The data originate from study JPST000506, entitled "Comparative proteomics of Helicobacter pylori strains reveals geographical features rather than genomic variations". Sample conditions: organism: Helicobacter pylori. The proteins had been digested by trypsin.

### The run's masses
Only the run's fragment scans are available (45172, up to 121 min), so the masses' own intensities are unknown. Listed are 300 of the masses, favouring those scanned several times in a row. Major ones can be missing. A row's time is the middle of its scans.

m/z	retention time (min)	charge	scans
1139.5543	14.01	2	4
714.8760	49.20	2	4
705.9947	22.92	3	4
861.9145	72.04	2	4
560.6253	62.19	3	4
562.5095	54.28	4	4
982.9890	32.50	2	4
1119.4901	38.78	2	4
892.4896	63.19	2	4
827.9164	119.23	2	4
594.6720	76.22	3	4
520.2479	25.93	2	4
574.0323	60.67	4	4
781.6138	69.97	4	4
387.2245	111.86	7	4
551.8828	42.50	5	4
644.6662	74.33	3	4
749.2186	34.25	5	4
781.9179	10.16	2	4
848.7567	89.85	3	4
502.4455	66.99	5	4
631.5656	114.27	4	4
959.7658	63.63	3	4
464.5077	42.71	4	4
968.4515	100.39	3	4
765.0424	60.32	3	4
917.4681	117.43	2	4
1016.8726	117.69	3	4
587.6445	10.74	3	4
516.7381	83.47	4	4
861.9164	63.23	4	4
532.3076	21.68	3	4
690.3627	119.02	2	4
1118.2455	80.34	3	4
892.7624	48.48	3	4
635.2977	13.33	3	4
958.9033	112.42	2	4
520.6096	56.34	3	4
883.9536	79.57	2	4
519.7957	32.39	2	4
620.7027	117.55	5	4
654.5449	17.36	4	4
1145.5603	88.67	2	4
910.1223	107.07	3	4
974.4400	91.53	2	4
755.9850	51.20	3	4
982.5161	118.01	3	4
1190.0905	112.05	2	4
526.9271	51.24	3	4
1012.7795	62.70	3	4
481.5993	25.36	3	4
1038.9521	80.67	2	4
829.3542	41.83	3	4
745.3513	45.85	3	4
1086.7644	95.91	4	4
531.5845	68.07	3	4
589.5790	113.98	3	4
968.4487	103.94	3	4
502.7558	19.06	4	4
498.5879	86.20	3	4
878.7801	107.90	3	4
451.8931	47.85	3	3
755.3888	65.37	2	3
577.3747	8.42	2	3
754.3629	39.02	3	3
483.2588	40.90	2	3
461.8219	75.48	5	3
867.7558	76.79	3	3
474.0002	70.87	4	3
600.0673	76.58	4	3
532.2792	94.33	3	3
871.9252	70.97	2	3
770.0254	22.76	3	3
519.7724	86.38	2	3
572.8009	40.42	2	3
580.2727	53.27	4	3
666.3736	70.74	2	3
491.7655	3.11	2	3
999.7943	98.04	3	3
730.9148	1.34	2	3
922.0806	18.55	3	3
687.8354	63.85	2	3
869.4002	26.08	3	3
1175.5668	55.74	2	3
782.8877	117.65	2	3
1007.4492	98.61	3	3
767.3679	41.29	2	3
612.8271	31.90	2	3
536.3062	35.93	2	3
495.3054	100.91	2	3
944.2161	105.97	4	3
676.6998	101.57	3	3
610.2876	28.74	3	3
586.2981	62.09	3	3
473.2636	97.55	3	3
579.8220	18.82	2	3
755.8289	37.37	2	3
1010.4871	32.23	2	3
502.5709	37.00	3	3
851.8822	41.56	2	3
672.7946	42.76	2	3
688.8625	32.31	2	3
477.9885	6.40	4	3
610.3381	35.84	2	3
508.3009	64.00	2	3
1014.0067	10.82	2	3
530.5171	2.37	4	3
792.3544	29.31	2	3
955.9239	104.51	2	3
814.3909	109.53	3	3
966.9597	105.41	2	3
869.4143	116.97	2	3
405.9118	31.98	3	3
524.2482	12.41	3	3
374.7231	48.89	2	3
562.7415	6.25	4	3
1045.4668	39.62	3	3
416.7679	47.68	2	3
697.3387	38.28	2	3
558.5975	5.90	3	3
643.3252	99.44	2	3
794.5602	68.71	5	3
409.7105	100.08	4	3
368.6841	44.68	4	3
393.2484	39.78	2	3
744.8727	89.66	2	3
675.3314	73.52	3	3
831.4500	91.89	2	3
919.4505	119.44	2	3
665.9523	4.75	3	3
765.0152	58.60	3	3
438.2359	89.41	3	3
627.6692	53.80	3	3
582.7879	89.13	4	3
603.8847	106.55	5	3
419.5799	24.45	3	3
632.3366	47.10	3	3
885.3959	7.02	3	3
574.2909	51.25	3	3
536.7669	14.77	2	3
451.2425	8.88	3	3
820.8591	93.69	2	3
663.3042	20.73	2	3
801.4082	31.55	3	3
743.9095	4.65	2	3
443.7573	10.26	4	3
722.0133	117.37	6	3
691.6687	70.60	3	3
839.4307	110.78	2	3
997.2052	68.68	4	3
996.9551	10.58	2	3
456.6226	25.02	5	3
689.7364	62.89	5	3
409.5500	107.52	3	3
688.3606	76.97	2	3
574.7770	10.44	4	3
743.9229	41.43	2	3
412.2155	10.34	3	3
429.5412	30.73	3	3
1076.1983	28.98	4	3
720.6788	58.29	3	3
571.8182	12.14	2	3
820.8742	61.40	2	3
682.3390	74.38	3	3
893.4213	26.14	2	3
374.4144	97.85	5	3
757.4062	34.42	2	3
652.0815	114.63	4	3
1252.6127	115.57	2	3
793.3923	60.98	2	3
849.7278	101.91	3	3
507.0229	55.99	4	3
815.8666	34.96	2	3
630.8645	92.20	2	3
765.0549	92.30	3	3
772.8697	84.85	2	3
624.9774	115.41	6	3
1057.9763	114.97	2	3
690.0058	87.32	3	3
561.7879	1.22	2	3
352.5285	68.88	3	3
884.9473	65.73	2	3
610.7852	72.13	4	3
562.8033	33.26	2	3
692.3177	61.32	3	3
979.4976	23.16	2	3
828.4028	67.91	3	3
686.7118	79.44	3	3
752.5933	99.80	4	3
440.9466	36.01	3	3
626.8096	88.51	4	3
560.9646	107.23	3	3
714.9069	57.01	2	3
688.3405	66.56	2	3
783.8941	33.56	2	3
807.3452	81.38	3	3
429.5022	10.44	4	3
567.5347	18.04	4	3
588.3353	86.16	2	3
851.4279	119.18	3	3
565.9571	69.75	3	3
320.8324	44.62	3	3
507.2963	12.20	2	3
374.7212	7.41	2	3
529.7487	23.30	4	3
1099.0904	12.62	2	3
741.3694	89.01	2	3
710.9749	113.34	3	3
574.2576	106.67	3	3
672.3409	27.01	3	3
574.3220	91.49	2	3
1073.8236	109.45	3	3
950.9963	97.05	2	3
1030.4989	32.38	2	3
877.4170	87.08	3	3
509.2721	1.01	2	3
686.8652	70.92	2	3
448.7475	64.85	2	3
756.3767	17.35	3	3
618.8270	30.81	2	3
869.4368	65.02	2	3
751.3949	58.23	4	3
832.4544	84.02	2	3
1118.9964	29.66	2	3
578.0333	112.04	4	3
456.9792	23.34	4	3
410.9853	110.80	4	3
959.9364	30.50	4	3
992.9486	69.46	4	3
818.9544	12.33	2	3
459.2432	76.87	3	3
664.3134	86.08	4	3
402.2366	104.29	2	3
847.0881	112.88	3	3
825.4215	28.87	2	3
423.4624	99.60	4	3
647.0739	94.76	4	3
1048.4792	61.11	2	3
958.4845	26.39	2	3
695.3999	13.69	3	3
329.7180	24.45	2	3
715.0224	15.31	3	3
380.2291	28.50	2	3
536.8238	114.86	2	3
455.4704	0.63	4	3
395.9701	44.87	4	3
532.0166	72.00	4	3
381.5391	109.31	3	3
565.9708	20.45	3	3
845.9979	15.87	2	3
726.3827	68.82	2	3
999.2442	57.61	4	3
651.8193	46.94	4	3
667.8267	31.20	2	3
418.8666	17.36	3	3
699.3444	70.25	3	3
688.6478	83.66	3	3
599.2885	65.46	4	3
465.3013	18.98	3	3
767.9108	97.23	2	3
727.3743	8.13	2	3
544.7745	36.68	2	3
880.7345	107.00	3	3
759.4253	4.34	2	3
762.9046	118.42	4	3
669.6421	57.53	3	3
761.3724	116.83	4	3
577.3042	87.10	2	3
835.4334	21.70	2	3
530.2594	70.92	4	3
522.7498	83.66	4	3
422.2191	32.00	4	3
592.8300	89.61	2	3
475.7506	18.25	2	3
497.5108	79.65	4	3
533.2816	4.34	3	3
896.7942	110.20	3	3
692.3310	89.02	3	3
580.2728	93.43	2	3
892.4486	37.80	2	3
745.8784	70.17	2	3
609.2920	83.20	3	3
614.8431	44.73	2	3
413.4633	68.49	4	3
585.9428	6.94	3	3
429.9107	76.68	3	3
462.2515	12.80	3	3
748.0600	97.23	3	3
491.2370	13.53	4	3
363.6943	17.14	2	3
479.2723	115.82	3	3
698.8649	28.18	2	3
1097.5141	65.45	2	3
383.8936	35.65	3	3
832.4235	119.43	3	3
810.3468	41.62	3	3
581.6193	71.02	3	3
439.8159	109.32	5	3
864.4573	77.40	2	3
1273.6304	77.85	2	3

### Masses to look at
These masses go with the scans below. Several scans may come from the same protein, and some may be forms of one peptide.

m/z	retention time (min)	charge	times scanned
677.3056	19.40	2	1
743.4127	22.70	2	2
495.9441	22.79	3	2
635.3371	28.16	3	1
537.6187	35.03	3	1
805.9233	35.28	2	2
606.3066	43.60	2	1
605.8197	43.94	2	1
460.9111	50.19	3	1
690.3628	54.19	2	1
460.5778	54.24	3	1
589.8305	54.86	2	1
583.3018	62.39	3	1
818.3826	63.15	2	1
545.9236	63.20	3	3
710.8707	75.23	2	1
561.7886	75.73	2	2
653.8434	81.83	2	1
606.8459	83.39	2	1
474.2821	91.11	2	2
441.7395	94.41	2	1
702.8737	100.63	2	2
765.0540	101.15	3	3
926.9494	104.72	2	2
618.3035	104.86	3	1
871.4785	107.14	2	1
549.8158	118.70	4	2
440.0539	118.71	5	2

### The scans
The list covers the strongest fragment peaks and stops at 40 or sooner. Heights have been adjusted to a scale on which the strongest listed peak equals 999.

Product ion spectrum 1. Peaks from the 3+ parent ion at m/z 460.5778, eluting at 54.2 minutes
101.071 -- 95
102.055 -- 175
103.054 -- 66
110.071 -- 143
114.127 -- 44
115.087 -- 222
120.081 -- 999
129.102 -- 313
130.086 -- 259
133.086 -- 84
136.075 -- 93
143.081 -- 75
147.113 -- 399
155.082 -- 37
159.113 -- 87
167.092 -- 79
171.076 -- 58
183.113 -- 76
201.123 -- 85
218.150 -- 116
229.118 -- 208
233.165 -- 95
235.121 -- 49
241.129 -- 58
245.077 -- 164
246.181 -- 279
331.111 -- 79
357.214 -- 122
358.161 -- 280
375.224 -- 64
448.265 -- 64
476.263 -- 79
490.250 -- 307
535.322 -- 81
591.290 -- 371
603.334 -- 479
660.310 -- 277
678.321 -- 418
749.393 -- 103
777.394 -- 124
Peak annotations:
147.11: y1 +K
246.18: y2 +V
375.22: y3 +E
490.25: y4 +D
603.33: y5 +L
476.26: b4
591.29: b5 +D
678.32: b6 +S
777.39: b7 +V
129.10: y1-H2O
130.09: y1-NH3
357.21: y3-H2O
241.13: b2-NH3
660.31: b6-H2O
448.27: a4
749.39: a7
201.12: internal-LD-CO
229.12: internal-LD
245.08: internal-DE
358.16: internal-LDE
102.06: imm(E)
120.08: imm(F)
Best match: TRAFDSVLDEVK - very strong

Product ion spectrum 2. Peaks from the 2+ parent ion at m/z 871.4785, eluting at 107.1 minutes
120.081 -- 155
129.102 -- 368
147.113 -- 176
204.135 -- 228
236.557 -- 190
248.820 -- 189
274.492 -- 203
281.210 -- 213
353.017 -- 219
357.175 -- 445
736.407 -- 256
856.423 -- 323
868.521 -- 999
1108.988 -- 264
Peak annotations:
147.11: y1 +K
204.14: y2 +G
868.52: y8
357.18: b3 +LDQ
129.10: y1-H2O
856.42: b8-H2O
120.08: imm(F)
Best match: LDQFGLAEPVVIQQGK - strong

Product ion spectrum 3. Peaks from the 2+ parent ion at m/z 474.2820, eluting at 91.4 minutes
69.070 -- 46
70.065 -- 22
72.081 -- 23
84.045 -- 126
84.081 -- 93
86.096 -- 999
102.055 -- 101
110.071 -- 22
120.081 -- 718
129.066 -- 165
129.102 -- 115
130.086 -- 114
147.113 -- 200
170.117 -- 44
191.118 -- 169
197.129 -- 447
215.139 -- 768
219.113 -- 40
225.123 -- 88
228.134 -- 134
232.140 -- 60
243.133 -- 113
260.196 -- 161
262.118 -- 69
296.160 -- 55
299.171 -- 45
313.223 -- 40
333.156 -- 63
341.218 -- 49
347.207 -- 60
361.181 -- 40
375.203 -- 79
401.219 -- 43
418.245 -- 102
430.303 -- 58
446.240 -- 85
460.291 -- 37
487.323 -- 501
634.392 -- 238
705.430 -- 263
Peak annotations:
147.11: y1 +K
260.20: y2 +I
430.30: y4 +GL
487.32: y5 +G
634.39: y6 +F
705.43: y7 +A
243.13: b2 +EI
129.10: y1-H2O
130.09: y1-NH3
225.12: b2-H2O
296.16: b3-H2O
102.06: a1
215.14: a2
191.12: internal-AF-CO
219.11: internal-AF
228.13: internal-GGL
262.12: internal-FGG
333.16: internal-AFGG
341.22: internal-GGLI
375.20: internal-FGGL
84.05: imm(E-H2O)
84.08: imm(K-NH3)
86.10: imm(L/I)
120.08: imm(F)
Best match: EIAFGGLIK - very strong

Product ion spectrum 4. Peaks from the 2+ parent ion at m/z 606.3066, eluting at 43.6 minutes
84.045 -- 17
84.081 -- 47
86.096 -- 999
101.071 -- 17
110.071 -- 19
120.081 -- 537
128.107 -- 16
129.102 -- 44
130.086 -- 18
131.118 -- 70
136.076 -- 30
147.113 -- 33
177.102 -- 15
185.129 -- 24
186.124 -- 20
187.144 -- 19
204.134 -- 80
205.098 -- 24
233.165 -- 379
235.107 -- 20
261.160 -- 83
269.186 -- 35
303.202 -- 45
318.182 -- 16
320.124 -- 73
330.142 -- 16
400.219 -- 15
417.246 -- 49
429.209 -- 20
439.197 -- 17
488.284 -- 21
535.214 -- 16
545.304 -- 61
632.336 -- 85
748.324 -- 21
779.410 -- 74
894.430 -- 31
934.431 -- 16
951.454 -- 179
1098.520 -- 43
Peak annotations:
147.11: y1 +K
204.13: y2 +G
303.20: y3 +V
417.25: y4 +N
488.28: y5 +A
545.30: y6 +G
632.34: y7 +S
779.41: y8 +F
894.43: y9 +D
951.45: y10 +G
1098.52: y11 +F
261.16: b2 +IF
318.18: b3 +G
129.10: y1-H2O
130.09: y1-NH3
186.12: y2-H2O
400.22: y4-NH3
934.43: y10-NH3
233.17: a2
177.10: internal-FG-CO
205.10: internal-FG
235.11: internal-FS
320.12: internal-FGD
330.14: internal-SGAN
84.08: imm(K-NH3)
86.10: imm(L/I)
120.08: imm(F)
Best match: IFGDFSGANVGK - very strong

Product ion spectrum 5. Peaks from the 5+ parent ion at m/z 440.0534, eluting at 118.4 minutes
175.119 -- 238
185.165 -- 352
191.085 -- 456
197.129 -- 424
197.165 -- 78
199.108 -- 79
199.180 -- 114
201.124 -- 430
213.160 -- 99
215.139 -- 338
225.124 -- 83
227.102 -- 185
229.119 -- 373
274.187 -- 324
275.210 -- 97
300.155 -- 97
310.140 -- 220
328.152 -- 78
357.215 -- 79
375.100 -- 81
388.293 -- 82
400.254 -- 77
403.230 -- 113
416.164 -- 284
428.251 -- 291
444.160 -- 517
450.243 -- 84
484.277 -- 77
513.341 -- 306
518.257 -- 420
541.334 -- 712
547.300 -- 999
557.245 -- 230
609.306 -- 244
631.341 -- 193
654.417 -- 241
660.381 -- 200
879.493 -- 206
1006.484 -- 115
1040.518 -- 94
Peak annotations:
275.21: y2 +KK
388.29: y3 +I
879.49: y7
357.22: b3 +KLD
428.25: b4 +A
541.33: b5 +L
654.42: b6 +L
400.25: a4
513.34: a5
Best match: KLDALLVELQGHSQFEIKK - strong
Likely interfering peptide: LEPETLLDEVR [z=3] - y1 175.12, y2 274.19, y3 403.23, y4 518.26, y5 631.34, b9 1040.52

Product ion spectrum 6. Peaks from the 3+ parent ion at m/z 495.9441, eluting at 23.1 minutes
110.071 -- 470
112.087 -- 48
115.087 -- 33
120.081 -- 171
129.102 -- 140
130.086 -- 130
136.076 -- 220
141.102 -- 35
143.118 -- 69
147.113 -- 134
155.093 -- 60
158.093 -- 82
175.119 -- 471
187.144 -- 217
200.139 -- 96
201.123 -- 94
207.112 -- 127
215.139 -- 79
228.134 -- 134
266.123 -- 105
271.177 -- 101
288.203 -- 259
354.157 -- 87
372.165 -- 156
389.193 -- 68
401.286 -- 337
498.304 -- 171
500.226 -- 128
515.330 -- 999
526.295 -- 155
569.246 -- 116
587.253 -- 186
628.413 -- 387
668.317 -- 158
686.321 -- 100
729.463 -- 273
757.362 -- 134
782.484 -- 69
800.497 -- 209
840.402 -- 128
Peak annotations:
175.12: y1 +R
288.20: y2 +I
401.29: y3 +L
515.33: y4 +N
628.41: y5 +L
729.46: y6 +T
800.50: y7 +A
372.17: b3 +AYH
500.23: b4 +Q
587.25: b5 +S
686.32: b6 +V
757.36: b7 +A
158.09: y1-NH3
271.18: y2-NH3
498.30: y4-NH3
782.48: y7-H2O
354.16: b3-H2O
569.25: b5-H2O
668.32: b6-H2O
840.40: b8-H2O
207.11: a2
187.14: internal-TL-CO
200.14: internal-LN-CO
215.14: internal-TL
228.13: internal-LN
266.12: internal-HQ
110.07: imm(H)
112.09: imm(R-NH3)
136.08: imm(Y)
Best match: AYHQSVATLNLIR - very strong

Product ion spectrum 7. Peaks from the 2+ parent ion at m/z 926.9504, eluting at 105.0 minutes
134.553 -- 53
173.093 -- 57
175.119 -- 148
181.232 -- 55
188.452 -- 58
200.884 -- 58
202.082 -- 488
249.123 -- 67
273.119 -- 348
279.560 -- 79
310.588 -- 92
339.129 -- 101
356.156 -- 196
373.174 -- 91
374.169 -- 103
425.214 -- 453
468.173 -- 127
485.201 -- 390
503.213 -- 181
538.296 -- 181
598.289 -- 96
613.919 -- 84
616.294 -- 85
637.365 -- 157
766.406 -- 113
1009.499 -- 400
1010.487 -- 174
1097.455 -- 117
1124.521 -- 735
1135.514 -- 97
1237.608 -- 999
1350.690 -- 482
Peak annotations:
175.12: y1 +R
425.21: y3 +SY
538.30: y4 +L
637.37: y5 +V
766.41: y6 +E
1009.50: y8 +NE
1124.52: y9 +D
1237.61: y10 +L
1350.69: y11 +I
202.08: b2 +SN
273.12: b3 +A
374.17: b4 +T
503.21: b5 +E
616.29: b6 +I
356.16: b4-H2O
485.20: b5-H2O
598.29: b6-H2O
173.09: internal-AT
Best match: SNATEILDNEEVLSYR - very strong

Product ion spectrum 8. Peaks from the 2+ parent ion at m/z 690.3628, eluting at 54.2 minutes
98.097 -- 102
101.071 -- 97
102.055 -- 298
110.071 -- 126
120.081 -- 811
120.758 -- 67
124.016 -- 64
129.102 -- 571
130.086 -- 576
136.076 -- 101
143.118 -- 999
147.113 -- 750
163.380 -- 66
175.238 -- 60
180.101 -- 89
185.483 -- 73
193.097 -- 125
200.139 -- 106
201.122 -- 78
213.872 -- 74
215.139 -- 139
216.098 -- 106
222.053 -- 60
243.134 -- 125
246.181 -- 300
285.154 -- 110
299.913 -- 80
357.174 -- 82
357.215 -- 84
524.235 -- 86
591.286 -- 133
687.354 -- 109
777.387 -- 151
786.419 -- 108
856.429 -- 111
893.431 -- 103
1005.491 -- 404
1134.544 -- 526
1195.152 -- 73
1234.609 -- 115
Same neutral mass as scan 1, at another charge and at about the same time. The peaks in common include scan 1's b5, b7, y1 and y2.
Peak annotations:
147.11: y1 +K
246.18: y2 +V
591.29: b5
777.39: b7 +SV
1005.49: b9 +LD
1134.54: b10 +E
129.10: y1-H2O
130.09: y1-NH3
357.22: y3-H2O
102.06: imm(E)
120.08: imm(F)
Best match: TRAFDSVLDEVK - strong

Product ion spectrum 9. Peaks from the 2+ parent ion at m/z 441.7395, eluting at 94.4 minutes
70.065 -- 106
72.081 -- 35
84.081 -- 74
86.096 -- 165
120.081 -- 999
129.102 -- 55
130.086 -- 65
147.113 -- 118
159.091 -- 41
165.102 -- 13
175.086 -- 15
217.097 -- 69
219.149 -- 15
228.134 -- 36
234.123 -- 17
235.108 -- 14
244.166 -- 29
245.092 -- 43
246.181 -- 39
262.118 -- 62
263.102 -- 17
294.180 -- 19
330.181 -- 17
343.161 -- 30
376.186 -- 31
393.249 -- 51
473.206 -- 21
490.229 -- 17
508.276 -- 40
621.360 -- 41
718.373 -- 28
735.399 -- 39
Peak annotations:
147.11: y1 +K
246.18: y2 +V
393.25: y3 +F
508.28: y4 +D
621.36: y5 +L
735.40: y6 +N
262.12: b2 +FN
490.23: b4 +LD
129.10: y1-H2O
130.09: y1-NH3
718.37: y6-NH3
245.09: b2-NH3
473.21: b4-NH3
234.12: a2
228.13: internal-NL
235.11: internal-DF-CO
263.10: internal-DF
343.16: internal-NLD
376.19: internal-LDF
72.08: imm(V)
84.08: imm(K-NH3)
86.10: imm(L/I)
120.08: imm(F)
Best match: FNLDFVK - very strong

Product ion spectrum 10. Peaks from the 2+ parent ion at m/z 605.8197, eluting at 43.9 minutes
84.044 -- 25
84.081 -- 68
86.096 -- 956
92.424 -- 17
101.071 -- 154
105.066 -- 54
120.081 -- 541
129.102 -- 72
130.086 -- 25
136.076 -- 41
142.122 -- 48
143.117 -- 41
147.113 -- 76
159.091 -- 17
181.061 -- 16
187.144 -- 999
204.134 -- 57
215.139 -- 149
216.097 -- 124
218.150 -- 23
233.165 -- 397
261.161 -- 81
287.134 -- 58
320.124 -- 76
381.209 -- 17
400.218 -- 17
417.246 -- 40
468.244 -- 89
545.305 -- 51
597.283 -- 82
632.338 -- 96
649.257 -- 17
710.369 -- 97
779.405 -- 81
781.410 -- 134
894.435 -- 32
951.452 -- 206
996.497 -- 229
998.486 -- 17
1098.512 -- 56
Peak annotations:
147.11: y1 +K
218.15: y2 +A
381.21: y3 +Y
468.24: y4 +S
597.28: y5 +E
710.37: y6 +L
781.41: y7 +A
996.50: y9 +SQ
215.14: b2 +TI
129.10: y1-H2O
130.09: y1-NH3
187.14: a2
216.10: internal-SQ
287.13: internal-SQA
400.22: internal-ISQA
84.04: imm(E-H2O)
84.08: imm(K-NH3)
86.10: imm(L/I)
101.07: imm(Q)
136.08: imm(Y)
Best match: TISQALESYAK - very strong
Likely interfering peptide: IFGDFSGANVGK [z=2] - y2 204.13, b2 261.16, y4 417.25, y6 545.31, y7 632.34, y8 779.41, y9 894.44, y10 951.45, y11 1098.51

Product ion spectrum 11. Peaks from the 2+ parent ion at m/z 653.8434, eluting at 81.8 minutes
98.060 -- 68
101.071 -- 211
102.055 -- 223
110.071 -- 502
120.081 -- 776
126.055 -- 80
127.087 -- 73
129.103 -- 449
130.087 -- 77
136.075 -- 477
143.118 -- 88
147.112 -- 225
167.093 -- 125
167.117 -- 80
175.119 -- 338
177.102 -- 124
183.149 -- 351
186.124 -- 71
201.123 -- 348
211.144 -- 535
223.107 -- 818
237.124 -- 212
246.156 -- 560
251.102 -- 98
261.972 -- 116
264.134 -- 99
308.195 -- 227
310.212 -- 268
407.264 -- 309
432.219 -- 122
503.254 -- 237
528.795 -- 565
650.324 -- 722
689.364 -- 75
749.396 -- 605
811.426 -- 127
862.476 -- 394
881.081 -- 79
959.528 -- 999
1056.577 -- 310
Peak annotations:
175.12: y1 +R
246.16: y2 +A
432.22: y4 +GE
503.25: y5 +A
650.32: y6 +F
749.40: y7 +V
862.48: y8 +L
959.53: y9 +P
1056.58: y10 +P
528.80: y10(2+)
251.10: b2 +SY
223.11: a2
183.15: internal-PL-CO
211.14: internal-PL
308.20: internal-PPL
310.21: internal-PLV
407.26: internal-PPLV
102.06: imm(E)
120.08: imm(F)
136.08: imm(Y)
Best match: SYPPLVFAGEAR - very strong

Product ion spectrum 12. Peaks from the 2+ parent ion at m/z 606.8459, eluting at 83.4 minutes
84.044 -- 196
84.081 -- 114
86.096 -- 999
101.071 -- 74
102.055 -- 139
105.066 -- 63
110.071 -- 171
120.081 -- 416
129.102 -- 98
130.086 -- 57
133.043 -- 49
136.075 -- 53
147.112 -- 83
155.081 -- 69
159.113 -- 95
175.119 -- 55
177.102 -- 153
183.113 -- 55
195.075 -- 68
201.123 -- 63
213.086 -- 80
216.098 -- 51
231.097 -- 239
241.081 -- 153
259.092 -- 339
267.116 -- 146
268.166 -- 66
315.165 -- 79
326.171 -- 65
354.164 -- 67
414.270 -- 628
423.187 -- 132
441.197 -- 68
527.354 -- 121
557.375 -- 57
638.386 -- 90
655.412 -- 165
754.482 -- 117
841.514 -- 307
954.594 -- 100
Peak annotations:
147.11: y1 +K
414.27: y4 +PGI
527.35: y5 +L
655.41: y6 +Q
754.48: y7 +V
841.51: y8 +S
954.59: y9 +I
259.09: b2 +EE
129.10: y1-H2O
130.09: y1-NH3
638.39: y6-NH3
241.08: b2-H2O
354.16: b3-H2O
441.20: b4-H2O
102.06: a1
231.10: a2
155.08: internal-PG
183.11: internal-IS-H2O
201.12: internal-IS
268.17: internal-LPG
315.17: internal-SVQ
84.04: imm(E-H2O)
84.08: imm(K-NH3)
86.10: imm(L/I)
101.07: imm(Q)
Best match: EEISVQLPGIK - very strong

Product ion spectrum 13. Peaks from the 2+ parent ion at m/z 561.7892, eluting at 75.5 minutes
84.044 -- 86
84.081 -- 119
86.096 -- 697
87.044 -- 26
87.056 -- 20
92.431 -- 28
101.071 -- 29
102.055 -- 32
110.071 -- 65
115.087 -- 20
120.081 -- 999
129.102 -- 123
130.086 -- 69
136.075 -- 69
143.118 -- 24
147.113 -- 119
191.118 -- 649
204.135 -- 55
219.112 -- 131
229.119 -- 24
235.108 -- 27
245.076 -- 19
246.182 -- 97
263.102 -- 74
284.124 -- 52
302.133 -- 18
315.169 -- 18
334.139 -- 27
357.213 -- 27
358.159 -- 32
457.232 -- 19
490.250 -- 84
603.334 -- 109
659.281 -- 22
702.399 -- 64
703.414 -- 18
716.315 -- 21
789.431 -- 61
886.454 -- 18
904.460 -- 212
Against scan 8, this peptide measures about 257.15 Da lighter. Shared peaks include scan 8's y1 and y2. Shifted by that mass: scan 8's b5 to 334.14 (b3 here).
Peak annotations:
147.11: y1 +K
246.18: y2 +V
490.25: y4 +DE
603.33: y5 +L
702.40: y6 +V
789.43: y7 +S
904.46: y8 +D
219.11: b2 +AF
334.14: b3 +D
129.10: y1-H2O
130.09: y1-NH3
357.21: y3-H2O
886.45: y8-H2O
191.12: a2
229.12: internal-LD
235.11: internal-FD-CO
245.08: internal-DE
263.10: internal-FD
284.12: internal-DSV-H2O
302.13: internal-DSV
358.16: internal-LDE
457.23: internal-VLDE
84.04: imm(E-H2O)
84.08: imm(K-NH3)
86.10: imm(L/I)
102.06: imm(E)
120.08: imm(F)
Best match: AFDSVLDEVK - very strong

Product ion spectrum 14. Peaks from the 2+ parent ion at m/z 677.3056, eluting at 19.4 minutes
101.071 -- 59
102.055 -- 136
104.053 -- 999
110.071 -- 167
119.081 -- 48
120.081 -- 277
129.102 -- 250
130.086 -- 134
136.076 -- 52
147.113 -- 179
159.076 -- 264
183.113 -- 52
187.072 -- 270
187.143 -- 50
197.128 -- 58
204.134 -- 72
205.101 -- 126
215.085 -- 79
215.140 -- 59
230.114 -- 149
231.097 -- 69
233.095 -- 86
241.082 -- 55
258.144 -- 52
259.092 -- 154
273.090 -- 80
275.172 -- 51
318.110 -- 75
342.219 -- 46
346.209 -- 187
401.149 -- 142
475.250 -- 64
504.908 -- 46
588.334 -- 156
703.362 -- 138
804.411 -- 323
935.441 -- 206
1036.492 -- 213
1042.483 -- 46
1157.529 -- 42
Peak annotations:
147.11: y1 +K
275.17: y2 +Q
346.21: y3 +A
475.25: y4 +E
588.33: y5 +L
703.36: y6 +D
804.41: y7 +T
935.44: y8 +M
1036.49: y9 +T
187.07: b2 +DA
318.11: b3 +M
129.10: y1-H2O
130.09: y1-NH3
258.14: y2-NH3
401.15: b4-H2O
159.08: a2
205.10: internal-MT-CO
215.09: internal-MT-H2O
233.10: internal-MT
101.07: imm(Q)
102.06: imm(E)
104.05: imm(M)
Best match: DAMTMTDLEAQK - very strong

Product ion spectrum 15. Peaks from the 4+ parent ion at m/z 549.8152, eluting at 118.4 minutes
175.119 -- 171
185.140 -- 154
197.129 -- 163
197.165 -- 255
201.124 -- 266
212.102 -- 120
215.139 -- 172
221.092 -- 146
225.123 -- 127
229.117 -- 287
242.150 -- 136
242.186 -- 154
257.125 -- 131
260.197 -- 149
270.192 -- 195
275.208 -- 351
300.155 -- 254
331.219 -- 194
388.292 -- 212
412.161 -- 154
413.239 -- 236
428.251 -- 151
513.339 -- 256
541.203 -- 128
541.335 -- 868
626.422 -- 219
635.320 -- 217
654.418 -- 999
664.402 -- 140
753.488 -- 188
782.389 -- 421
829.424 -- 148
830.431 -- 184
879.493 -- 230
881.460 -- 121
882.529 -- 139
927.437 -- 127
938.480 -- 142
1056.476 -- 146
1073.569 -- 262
Same neutral mass as scan 5, at another charge and at about the same time. Recurring here: scan 5's b4, b5, b6, y2, y3 and y7.
Peak annotations:
275.21: y2 +KK
388.29: y3 +I
664.40: y5 +FE
879.49: y7 +SQ
1073.57: y9 +GH
242.19: b2 +KL
428.25: b4 +DA
541.34: b5 +L
654.42: b6 +L
753.49: b7 +V
882.53: b8 +E
513.34: a5
626.42: a6
201.12: internal-LD-CO
229.12: internal-LD
242.15: internal-LQ
300.16: internal-LDA
413.24: internal-LDAL
Best match: KLDALLVELQGHSQFEIKK - very strong

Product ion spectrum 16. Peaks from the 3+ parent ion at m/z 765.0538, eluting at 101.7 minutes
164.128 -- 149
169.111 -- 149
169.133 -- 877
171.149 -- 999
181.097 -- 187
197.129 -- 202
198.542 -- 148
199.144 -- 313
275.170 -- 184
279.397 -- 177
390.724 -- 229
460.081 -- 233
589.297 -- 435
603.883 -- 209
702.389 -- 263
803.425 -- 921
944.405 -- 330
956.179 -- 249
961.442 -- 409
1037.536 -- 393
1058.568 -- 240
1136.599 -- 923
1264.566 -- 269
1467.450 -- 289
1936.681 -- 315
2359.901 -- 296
Peak annotations:
275.17: y3 +GAK
589.30: y6 +DAQ
702.39: y7 +L
803.43: y8 +T
1037.54: y10 +SF
1136.60: y11 +V
199.14: b2 +VV
961.44: b8
944.41: b8-NH3
171.15: a2
169.13: internal-PV-CO
197.13: internal-PV
Best match: VVYDQNNQPVVSFTLDAQGAK - strong

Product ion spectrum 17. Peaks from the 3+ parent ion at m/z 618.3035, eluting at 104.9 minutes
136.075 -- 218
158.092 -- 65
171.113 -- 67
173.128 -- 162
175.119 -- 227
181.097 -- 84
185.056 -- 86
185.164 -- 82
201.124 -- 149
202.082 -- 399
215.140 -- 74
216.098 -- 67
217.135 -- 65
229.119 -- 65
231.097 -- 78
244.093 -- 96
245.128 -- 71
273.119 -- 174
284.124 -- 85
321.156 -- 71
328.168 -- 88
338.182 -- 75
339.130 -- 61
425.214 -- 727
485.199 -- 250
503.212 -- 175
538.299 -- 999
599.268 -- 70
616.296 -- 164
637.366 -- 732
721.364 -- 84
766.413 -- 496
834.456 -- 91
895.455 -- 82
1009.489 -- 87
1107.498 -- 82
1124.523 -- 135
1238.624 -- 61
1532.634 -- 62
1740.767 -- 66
The same neutral mass as scan 7, in a different charge state and at about the same time. The peaks in common include that scan's b6, y1, y3, y4, y5, y6, y8 and y9.
Peak annotations:
175.12: y1 +R
338.18: y2 +Y
425.21: y3 +S
538.30: y4 +L
637.37: y5 +V
766.41: y6 +E
895.46: y7 +E
1009.49: y8 +N
1124.52: y9 +D
202.08: b2 +SN
273.12: b3 +A
503.21: b5 +TE
616.30: b6 +I
158.09: y1-NH3
321.16: y2-NH3
1107.50: y9-NH3
185.06: b2-NH3
485.20: b5-H2O
599.27: b6-NH3
173.13: internal-LS-CO
201.12: internal-LS
216.10: internal-NE-CO
229.12: internal-LD
231.10: internal-TE
244.09: internal-NE
136.08: imm(Y)
Best match: SNATEILDNEEVLSYR - very strong

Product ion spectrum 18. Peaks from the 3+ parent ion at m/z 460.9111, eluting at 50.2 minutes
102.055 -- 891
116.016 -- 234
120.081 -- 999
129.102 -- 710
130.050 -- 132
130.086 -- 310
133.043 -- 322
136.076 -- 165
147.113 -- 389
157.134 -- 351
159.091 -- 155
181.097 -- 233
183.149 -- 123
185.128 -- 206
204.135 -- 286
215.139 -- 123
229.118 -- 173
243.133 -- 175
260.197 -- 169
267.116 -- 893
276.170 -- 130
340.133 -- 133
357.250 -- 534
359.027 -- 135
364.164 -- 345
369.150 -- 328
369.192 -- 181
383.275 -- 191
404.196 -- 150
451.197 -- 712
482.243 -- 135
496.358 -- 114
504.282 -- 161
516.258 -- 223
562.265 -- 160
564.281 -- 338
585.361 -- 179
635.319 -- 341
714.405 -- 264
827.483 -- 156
Peak annotations:
147.11: y1 +K
204.14: y2 +G
364.16: y3 +C[Carbamidomethyl]
451.20: y4 +S
564.28: y5 +L
635.32: y6 +A
369.19: y10(3+)
276.17: b2 +FK
504.28: b4 +VE
129.10: y1-H2O
130.09: y1-NH3
102.06: imm(E)
120.08: imm(F)
133.04: imm(C(cam))
Best match: FKVEIEALSC[Carbamidomethyl]GK - very strong

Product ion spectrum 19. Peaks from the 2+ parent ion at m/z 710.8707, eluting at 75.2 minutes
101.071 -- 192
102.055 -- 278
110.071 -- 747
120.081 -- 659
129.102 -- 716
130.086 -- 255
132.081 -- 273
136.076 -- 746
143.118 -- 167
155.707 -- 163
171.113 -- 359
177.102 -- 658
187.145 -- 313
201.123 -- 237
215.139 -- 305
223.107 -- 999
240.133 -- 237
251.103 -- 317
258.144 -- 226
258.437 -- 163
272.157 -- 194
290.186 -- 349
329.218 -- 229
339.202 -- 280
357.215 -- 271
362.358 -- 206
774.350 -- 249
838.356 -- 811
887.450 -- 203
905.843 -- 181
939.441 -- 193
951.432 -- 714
Peak annotations:
838.36: y8
951.43: y9 +L
171.11: b2 +LG
258.14: b3 +S
357.22: b4 +V
129.10: y1-H2O
130.09: y1-NH3
240.13: b3-H2O
339.20: b4-H2O
143.12: a2
329.22: a4
102.06: imm(E)
Best match: LGSVLLSDVEM[Oxidation]GGK - strong

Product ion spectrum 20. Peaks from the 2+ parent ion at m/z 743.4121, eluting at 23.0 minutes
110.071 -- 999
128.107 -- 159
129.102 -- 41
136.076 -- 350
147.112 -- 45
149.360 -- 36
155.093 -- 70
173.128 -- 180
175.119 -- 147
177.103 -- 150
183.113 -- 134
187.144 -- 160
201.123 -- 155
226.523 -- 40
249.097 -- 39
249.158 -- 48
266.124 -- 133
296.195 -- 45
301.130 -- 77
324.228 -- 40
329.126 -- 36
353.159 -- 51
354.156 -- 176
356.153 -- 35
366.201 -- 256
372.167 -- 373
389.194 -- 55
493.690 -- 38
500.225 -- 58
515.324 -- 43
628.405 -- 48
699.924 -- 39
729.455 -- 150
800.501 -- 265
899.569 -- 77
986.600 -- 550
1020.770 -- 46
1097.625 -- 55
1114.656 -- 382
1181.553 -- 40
The same neutral mass as scan 6, in a different charge state and at about the same time. The peaks in common include that scan's b3, b4, y1, y4, y5, y6 and y7.
Peak annotations:
175.12: y1 +R
515.32: y4 +NLI
628.41: y5 +L
729.46: y6 +T
800.50: y7 +A
899.57: y8 +V
986.60: y9 +S
1114.66: y10 +Q
372.17: b3 +AYH
500.23: b4 +Q
1097.63: y10-NH3
354.16: b3-H2O
266.12: internal-HQ
301.13: internal-YH
353.16: internal-HQS
110.07: imm(H)
136.08: imm(Y)
Best match: AYHQSVATLNLIR - very strong

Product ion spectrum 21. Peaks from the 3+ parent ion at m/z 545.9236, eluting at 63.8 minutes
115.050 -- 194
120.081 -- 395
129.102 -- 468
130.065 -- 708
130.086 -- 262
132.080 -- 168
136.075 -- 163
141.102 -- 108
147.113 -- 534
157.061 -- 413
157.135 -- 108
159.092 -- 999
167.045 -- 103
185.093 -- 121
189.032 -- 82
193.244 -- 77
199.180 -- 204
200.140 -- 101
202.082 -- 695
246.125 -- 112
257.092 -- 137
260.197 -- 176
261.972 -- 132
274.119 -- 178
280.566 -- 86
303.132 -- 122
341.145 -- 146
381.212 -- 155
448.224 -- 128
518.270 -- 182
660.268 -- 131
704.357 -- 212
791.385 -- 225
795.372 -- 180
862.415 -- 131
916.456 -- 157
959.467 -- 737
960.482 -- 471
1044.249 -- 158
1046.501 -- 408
Peak annotations:
147.11: y1 +K
381.21: y3 +SF
518.27: y4 +H
704.36: y5 +W
791.39: y6 +S
862.42: y7 +A
959.47: y8 +P
1046.50: y9 +S
202.08: b2 +SN
303.13: b3 +T
129.10: y1-H2O
130.09: y1-NH3
660.27: b6-NH3
185.09: internal-SP
246.13: internal-WS-CO
274.12: internal-WS
120.08: imm(F)
159.09: imm(W)
Best match: SNTTWSPASWHSFK - very strong

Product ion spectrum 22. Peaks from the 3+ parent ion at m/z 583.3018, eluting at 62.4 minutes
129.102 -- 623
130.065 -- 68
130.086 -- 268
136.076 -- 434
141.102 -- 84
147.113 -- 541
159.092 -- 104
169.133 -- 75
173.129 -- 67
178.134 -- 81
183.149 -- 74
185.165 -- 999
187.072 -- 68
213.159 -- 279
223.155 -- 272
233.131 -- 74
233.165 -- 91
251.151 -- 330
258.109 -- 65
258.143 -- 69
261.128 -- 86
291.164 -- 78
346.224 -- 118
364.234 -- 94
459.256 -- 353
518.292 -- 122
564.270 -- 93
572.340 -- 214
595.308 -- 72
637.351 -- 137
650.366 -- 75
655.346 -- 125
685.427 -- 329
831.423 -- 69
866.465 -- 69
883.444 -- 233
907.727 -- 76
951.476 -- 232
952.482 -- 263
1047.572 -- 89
Peak annotations:
147.11: y1 +K
518.29: y5
655.35: y6 +H
883.44: y8 +PM
251.15: b2 +HI
364.23: b3 +L
637.35: b5 +WS
129.10: y1-H2O
130.09: y1-NH3
346.22: b3-H2O
223.16: a2
159.09: imm(W)
Best match: HILWSIDPMHGNTVK - strong

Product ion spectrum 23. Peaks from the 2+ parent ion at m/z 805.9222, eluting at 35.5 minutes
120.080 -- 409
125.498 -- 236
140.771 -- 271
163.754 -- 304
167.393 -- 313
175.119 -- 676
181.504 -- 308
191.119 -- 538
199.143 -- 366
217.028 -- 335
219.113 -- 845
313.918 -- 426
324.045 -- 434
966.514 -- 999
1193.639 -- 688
Peak annotations:
175.12: y1 +R
966.51: y8
1193.64: y11 +GGL
219.11: b2 +AF
191.12: a2
120.08: imm(F)
Best match: AFAQGGLANLEQVHR - strong

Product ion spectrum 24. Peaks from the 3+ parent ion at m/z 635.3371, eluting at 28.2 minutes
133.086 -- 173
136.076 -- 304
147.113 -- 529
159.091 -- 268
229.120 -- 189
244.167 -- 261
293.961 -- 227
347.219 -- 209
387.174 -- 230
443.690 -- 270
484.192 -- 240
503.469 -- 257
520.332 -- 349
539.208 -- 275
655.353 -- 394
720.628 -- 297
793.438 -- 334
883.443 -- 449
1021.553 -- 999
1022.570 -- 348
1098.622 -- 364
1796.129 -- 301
Compared with scan 22, the neutral mass is about 156.11 Da heavier. The peaks in common include that scan's y1, y6 and y8. Shifted by that mass: scan 22's b3 to 520.33 (b4 here).
Peak annotations:
147.11: y1 +K
655.35: y6
883.44: y8 +PM
520.33: b4
793.44: b6 +WS
1021.55: b8 +ID
159.09: imm(W)
Best match: RHILWSIDPMHGNTVK - strong

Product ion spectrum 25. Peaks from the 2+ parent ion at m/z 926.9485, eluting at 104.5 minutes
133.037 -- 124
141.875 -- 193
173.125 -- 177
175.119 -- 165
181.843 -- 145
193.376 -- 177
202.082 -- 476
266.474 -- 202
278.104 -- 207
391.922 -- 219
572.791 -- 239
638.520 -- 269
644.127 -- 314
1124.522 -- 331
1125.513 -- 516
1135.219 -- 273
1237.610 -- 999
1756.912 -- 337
Same precursor as scan 7. Recurring here: scan 7's b2, y1, y9 and y10.
Peak annotations:
175.12: y1 +R
1124.52: y9
1237.61: y10 +L
202.08: b2 +SN
Best match: SNATEILDNEEVLSYR - strong

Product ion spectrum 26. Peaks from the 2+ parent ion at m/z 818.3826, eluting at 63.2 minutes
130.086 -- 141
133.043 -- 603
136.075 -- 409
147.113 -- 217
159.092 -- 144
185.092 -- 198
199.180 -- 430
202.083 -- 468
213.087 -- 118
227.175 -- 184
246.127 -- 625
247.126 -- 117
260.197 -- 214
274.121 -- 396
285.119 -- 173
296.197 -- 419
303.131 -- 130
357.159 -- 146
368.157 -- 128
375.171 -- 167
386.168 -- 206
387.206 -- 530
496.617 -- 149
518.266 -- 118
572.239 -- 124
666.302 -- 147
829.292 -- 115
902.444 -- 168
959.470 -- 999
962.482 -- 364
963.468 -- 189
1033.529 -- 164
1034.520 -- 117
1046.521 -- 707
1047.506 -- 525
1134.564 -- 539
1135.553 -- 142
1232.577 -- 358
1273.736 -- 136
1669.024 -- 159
Same neutral mass as scan 21, at another charge. Shared peaks include that scan's b2, b3, y1, y4, y8 and y9.
Peak annotations:
147.11: y1 +K
518.27: y4 +HSF
959.47: y8
1046.52: y9 +S
1232.58: y10 +W
202.08: b2 +SN
303.13: b3 +T
130.09: y1-NH3
285.12: b3-H2O
386.17: b4-H2O
572.24: b5-H2O
666.30: internal-PASWHS
159.09: imm(W)
Best match: SNTTWSPASWHSFK - very strong

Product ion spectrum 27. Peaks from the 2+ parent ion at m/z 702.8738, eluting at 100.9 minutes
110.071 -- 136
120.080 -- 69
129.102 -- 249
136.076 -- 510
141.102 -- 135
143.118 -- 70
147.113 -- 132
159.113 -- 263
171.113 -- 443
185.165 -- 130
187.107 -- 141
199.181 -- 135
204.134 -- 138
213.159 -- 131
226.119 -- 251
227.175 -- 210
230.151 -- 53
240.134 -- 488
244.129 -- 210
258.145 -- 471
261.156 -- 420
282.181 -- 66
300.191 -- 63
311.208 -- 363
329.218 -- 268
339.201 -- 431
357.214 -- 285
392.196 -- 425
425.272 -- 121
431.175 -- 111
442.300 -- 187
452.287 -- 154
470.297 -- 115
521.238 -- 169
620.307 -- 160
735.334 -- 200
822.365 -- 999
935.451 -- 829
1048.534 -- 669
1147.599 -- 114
Against scan 19, this peptide measures about 15.99 Da lighter. Shared peaks include that scan's b2, b3 and b4. Moved by the same mass: that scan's y8 to 822.37, y9 to 935.45.
Peak annotations:
147.11: y1 +K
204.13: y2 +G
261.16: y3 +G
392.20: y4 +M
521.24: y5 +E
620.31: y6 +V
735.33: y7 +D
822.37: y8 +S
935.45: y9 +L
1048.53: y10 +L
1147.60: y11 +V
171.11: b2 +LG
258.15: b3 +S
357.21: b4 +V
470.30: b5 +L
129.10: y1-H2O
187.11: y2-NH3
244.13: y3-NH3
240.13: b3-H2O
339.20: b4-H2O
452.29: b5-H2O
143.12: a2
230.15: a3
329.22: a4
442.30: a5
185.17: internal-VL-CO
199.18: internal-LL-CO
213.16: internal-VL
227.18: internal-LL
282.18: internal-SVL-H2O
300.19: internal-SVL
431.18: internal-SDVE
Best match: LGSVLLSDVEMGGK - very strong

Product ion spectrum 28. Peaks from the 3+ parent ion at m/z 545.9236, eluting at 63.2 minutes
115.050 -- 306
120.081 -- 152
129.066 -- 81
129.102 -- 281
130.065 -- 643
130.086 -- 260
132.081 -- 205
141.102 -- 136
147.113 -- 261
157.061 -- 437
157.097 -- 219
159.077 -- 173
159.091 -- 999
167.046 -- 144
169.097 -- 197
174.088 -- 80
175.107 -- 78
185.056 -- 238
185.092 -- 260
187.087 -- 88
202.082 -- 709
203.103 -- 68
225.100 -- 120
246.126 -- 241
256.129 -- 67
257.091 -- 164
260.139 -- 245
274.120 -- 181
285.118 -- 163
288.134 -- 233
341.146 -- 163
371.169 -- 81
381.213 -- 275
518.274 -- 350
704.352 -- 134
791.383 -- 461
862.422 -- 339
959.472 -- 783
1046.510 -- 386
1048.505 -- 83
Same precursor as scan 21. Shared peaks include that scan's y1, y3, y4, y5, y6, y7, y8 and y9.
Peak annotations:
147.11: y1 +K
381.21: y3 +SF
518.27: y4 +H
704.35: y5 +W
791.38: y6 +S
862.42: y7 +A
959.47: y8 +P
1046.51: y9 +S
202.08: b2 +SN
129.10: y1-H2O
130.09: y1-NH3
185.06: b2-NH3
285.12: b3-H2O
174.09: a2
141.10: internal-PA-CO
157.10: internal-SP-CO
159.08: internal-AS
169.10: internal-PA
175.11: internal-TT-CO
185.09: internal-SP
203.10: internal-TT
225.10: internal-HS
246.13: internal-WS-CO
256.13: internal-SPA
260.14: internal-TW-CO
274.12: internal-WS
288.13: internal-TW
371.17: internal-WSP
120.08: imm(F)
159.09: imm(W)
Best match: SNTTWSPASWHSFK - very strong

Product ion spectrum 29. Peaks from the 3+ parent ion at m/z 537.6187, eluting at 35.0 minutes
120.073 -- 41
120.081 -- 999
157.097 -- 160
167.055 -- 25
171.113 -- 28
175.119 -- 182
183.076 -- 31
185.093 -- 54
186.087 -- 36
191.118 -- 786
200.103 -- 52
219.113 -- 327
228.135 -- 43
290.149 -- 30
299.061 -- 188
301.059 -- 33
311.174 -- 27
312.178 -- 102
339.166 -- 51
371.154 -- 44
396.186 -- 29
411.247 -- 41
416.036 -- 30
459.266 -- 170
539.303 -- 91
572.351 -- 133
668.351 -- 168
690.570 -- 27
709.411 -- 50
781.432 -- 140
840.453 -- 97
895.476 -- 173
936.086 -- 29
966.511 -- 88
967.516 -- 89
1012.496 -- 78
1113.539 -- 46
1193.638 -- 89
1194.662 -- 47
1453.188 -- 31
Same neutral mass as scan 23, at another charge. Shared peaks include scan 23's b2, y1, y8 and y11.
Peak annotations:
175.12: y1 +R
312.18: y2 +H
411.25: y3 +V
539.30: y4 +Q
668.35: y5 +E
781.43: y6 +L
895.48: y7 +N
966.51: y8 +A
1193.64: y11 +GGL
219.11: b2 +AF
290.15: b3 +A
191.12: a2
171.11: internal-GL
186.09: internal-QG
200.10: internal-AQ
228.14: internal-NL
120.08: imm(F)
967.52: y8 iso1
Best match: AFAQGGLANLEQVHR - very strong
Likely interfering peptide: FAPSPTGDMHIGNLR [z=3] - y4 459.27, y5 572.35, y6 709.41, y7 840.45, y9 1012.50

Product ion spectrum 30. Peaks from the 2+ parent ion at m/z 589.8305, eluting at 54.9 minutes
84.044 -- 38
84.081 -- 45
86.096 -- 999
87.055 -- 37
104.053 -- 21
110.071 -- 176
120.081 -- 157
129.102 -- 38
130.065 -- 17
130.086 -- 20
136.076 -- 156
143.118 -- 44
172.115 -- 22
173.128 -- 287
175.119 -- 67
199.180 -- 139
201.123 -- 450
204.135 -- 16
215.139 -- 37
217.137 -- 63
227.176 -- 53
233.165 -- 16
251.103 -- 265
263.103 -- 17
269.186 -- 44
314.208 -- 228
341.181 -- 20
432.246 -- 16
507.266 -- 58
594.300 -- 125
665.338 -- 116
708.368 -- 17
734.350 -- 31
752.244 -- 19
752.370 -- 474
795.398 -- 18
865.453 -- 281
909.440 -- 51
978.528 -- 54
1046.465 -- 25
Peak annotations:
175.12: y1 +R
507.27: y5
594.30: y6 +S
665.34: y7 +A
752.37: y8 +S
865.45: y9 +I
978.53: y10 +I
201.12: b2 +SL
314.21: b3 +I
173.13: a2
199.18: internal-LI-CO
227.18: internal-LI
86.10: imm(L/I)
120.08: imm(F)
Best match: SLIISASGGAFR - very strong

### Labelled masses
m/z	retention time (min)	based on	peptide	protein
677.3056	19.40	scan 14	DAMTMTDLEAQK	a variant or close relative of secD
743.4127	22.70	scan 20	AYHQSVATLNLIR	Phospho-2-dehydro-3-deoxyheptonate aldolase (A0A7K1P245)
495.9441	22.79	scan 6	AYHQSVATLNLIR	Phospho-2-dehydro-3-deoxyheptonate aldolase (A0A7K1P245)
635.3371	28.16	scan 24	RHILWSIDPMHGNTVK	Phospho-2-dehydro-3-deoxyheptonate aldolase (A0A7K1P245)
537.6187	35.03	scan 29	AFAQGGLANLEQVHR	Phospho-2-dehydro-3-deoxyheptonate aldolase (A0A7K1P245)
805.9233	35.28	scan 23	AFAQGGLANLEQVHR	Phospho-2-dehydro-3-deoxyheptonate aldolase (A0A7K1P245)
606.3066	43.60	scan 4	IFGDFSGANVGK	secD
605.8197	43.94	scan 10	TISQALESYAK	dxr
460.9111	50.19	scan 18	FKVEIEALSC[Carbamidomethyl]GK	dxr
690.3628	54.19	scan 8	TRAFDSVLDEVK	Phospho-2-dehydro-3-deoxyheptonate aldolase (A0A7K1P245)
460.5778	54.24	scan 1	TRAFDSVLDEVK	Phospho-2-dehydro-3-deoxyheptonate aldolase (A0A7K1P245)
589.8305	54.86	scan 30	SLIISASGGAFR	dxr
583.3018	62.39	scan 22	HILWSIDPMHGNTVK	Phospho-2-dehydro-3-deoxyheptonate aldolase (A0A7K1P245)
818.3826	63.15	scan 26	SNTTWSPASWHSFK	Phospho-2-dehydro-3-deoxyheptonate aldolase (A0A7K1P245)
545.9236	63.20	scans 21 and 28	SNTTWSPASWHSFK	Phospho-2-dehydro-3-deoxyheptonate aldolase (A0A7K1P245)
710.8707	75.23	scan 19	LGSVLLSDVEM[Oxidation]GGK	secD
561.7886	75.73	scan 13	AFDSVLDEVK	Phospho-2-dehydro-3-deoxyheptonate aldolase (A0A7K1P245)
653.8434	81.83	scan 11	SYPPLVFAGEAR	Phospho-2-dehydro-3-deoxyheptonate aldolase (A0A7K1P245)
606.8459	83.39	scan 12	EEISVQLPGIK	secD
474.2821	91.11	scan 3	EIAFGGLIK	dxr
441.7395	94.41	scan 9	FNLDFVK	Phospho-2-dehydro-3-deoxyheptonate aldolase (A0A7K1P245)
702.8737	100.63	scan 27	LGSVLLSDVEMGGK	secD
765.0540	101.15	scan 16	VVYDQNNQPVVSFTLDAQGAK	secD
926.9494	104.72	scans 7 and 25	SNATEILDNEEVLSYR	Phospho-2-dehydro-3-deoxyheptonate aldolase (A0A7K1P245)
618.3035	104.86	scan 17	SNATEILDNEEVLSYR	Phospho-2-dehydro-3-deoxyheptonate aldolase (A0A7K1P245)
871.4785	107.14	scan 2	LDQFGLAEPVVIQQGK	secD
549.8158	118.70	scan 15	KLDALLVELQGHSQFEIKK	a variant or close relative of secD
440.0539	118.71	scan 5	KLDALLVELQGHSQFEIKK	a variant or close relative of secD

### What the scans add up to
- Scans 1, 6, 7, 8, 9, 11, 13, 17, 20, 21, 22, 23, 24, 25, 26, 28 and 29: 10 peptides of Phospho-2-dehydro-3-deoxyheptonate aldolase (F7218_07595, A0A7K1P245). These scans cover residues 2-15, 37-48, 119-134, 156-190, 343-358 and 365-376 of its 449 residues.
- Scans 2, 4, 5, 12, 14, 15, 16, 19 and 27: 7 peptides of Protein translocase subunit SecD (secD, O26074) or of its close relatives.
- Scans 3, 10, 18 and 30: 4 peptides of 1-deoxy-D-xylulose 5-phosphate reductoisomerase (dxr, A0A1A9H7W5). These scans cover residues 21-32, 152-163 and 321-340 of its 368 residues.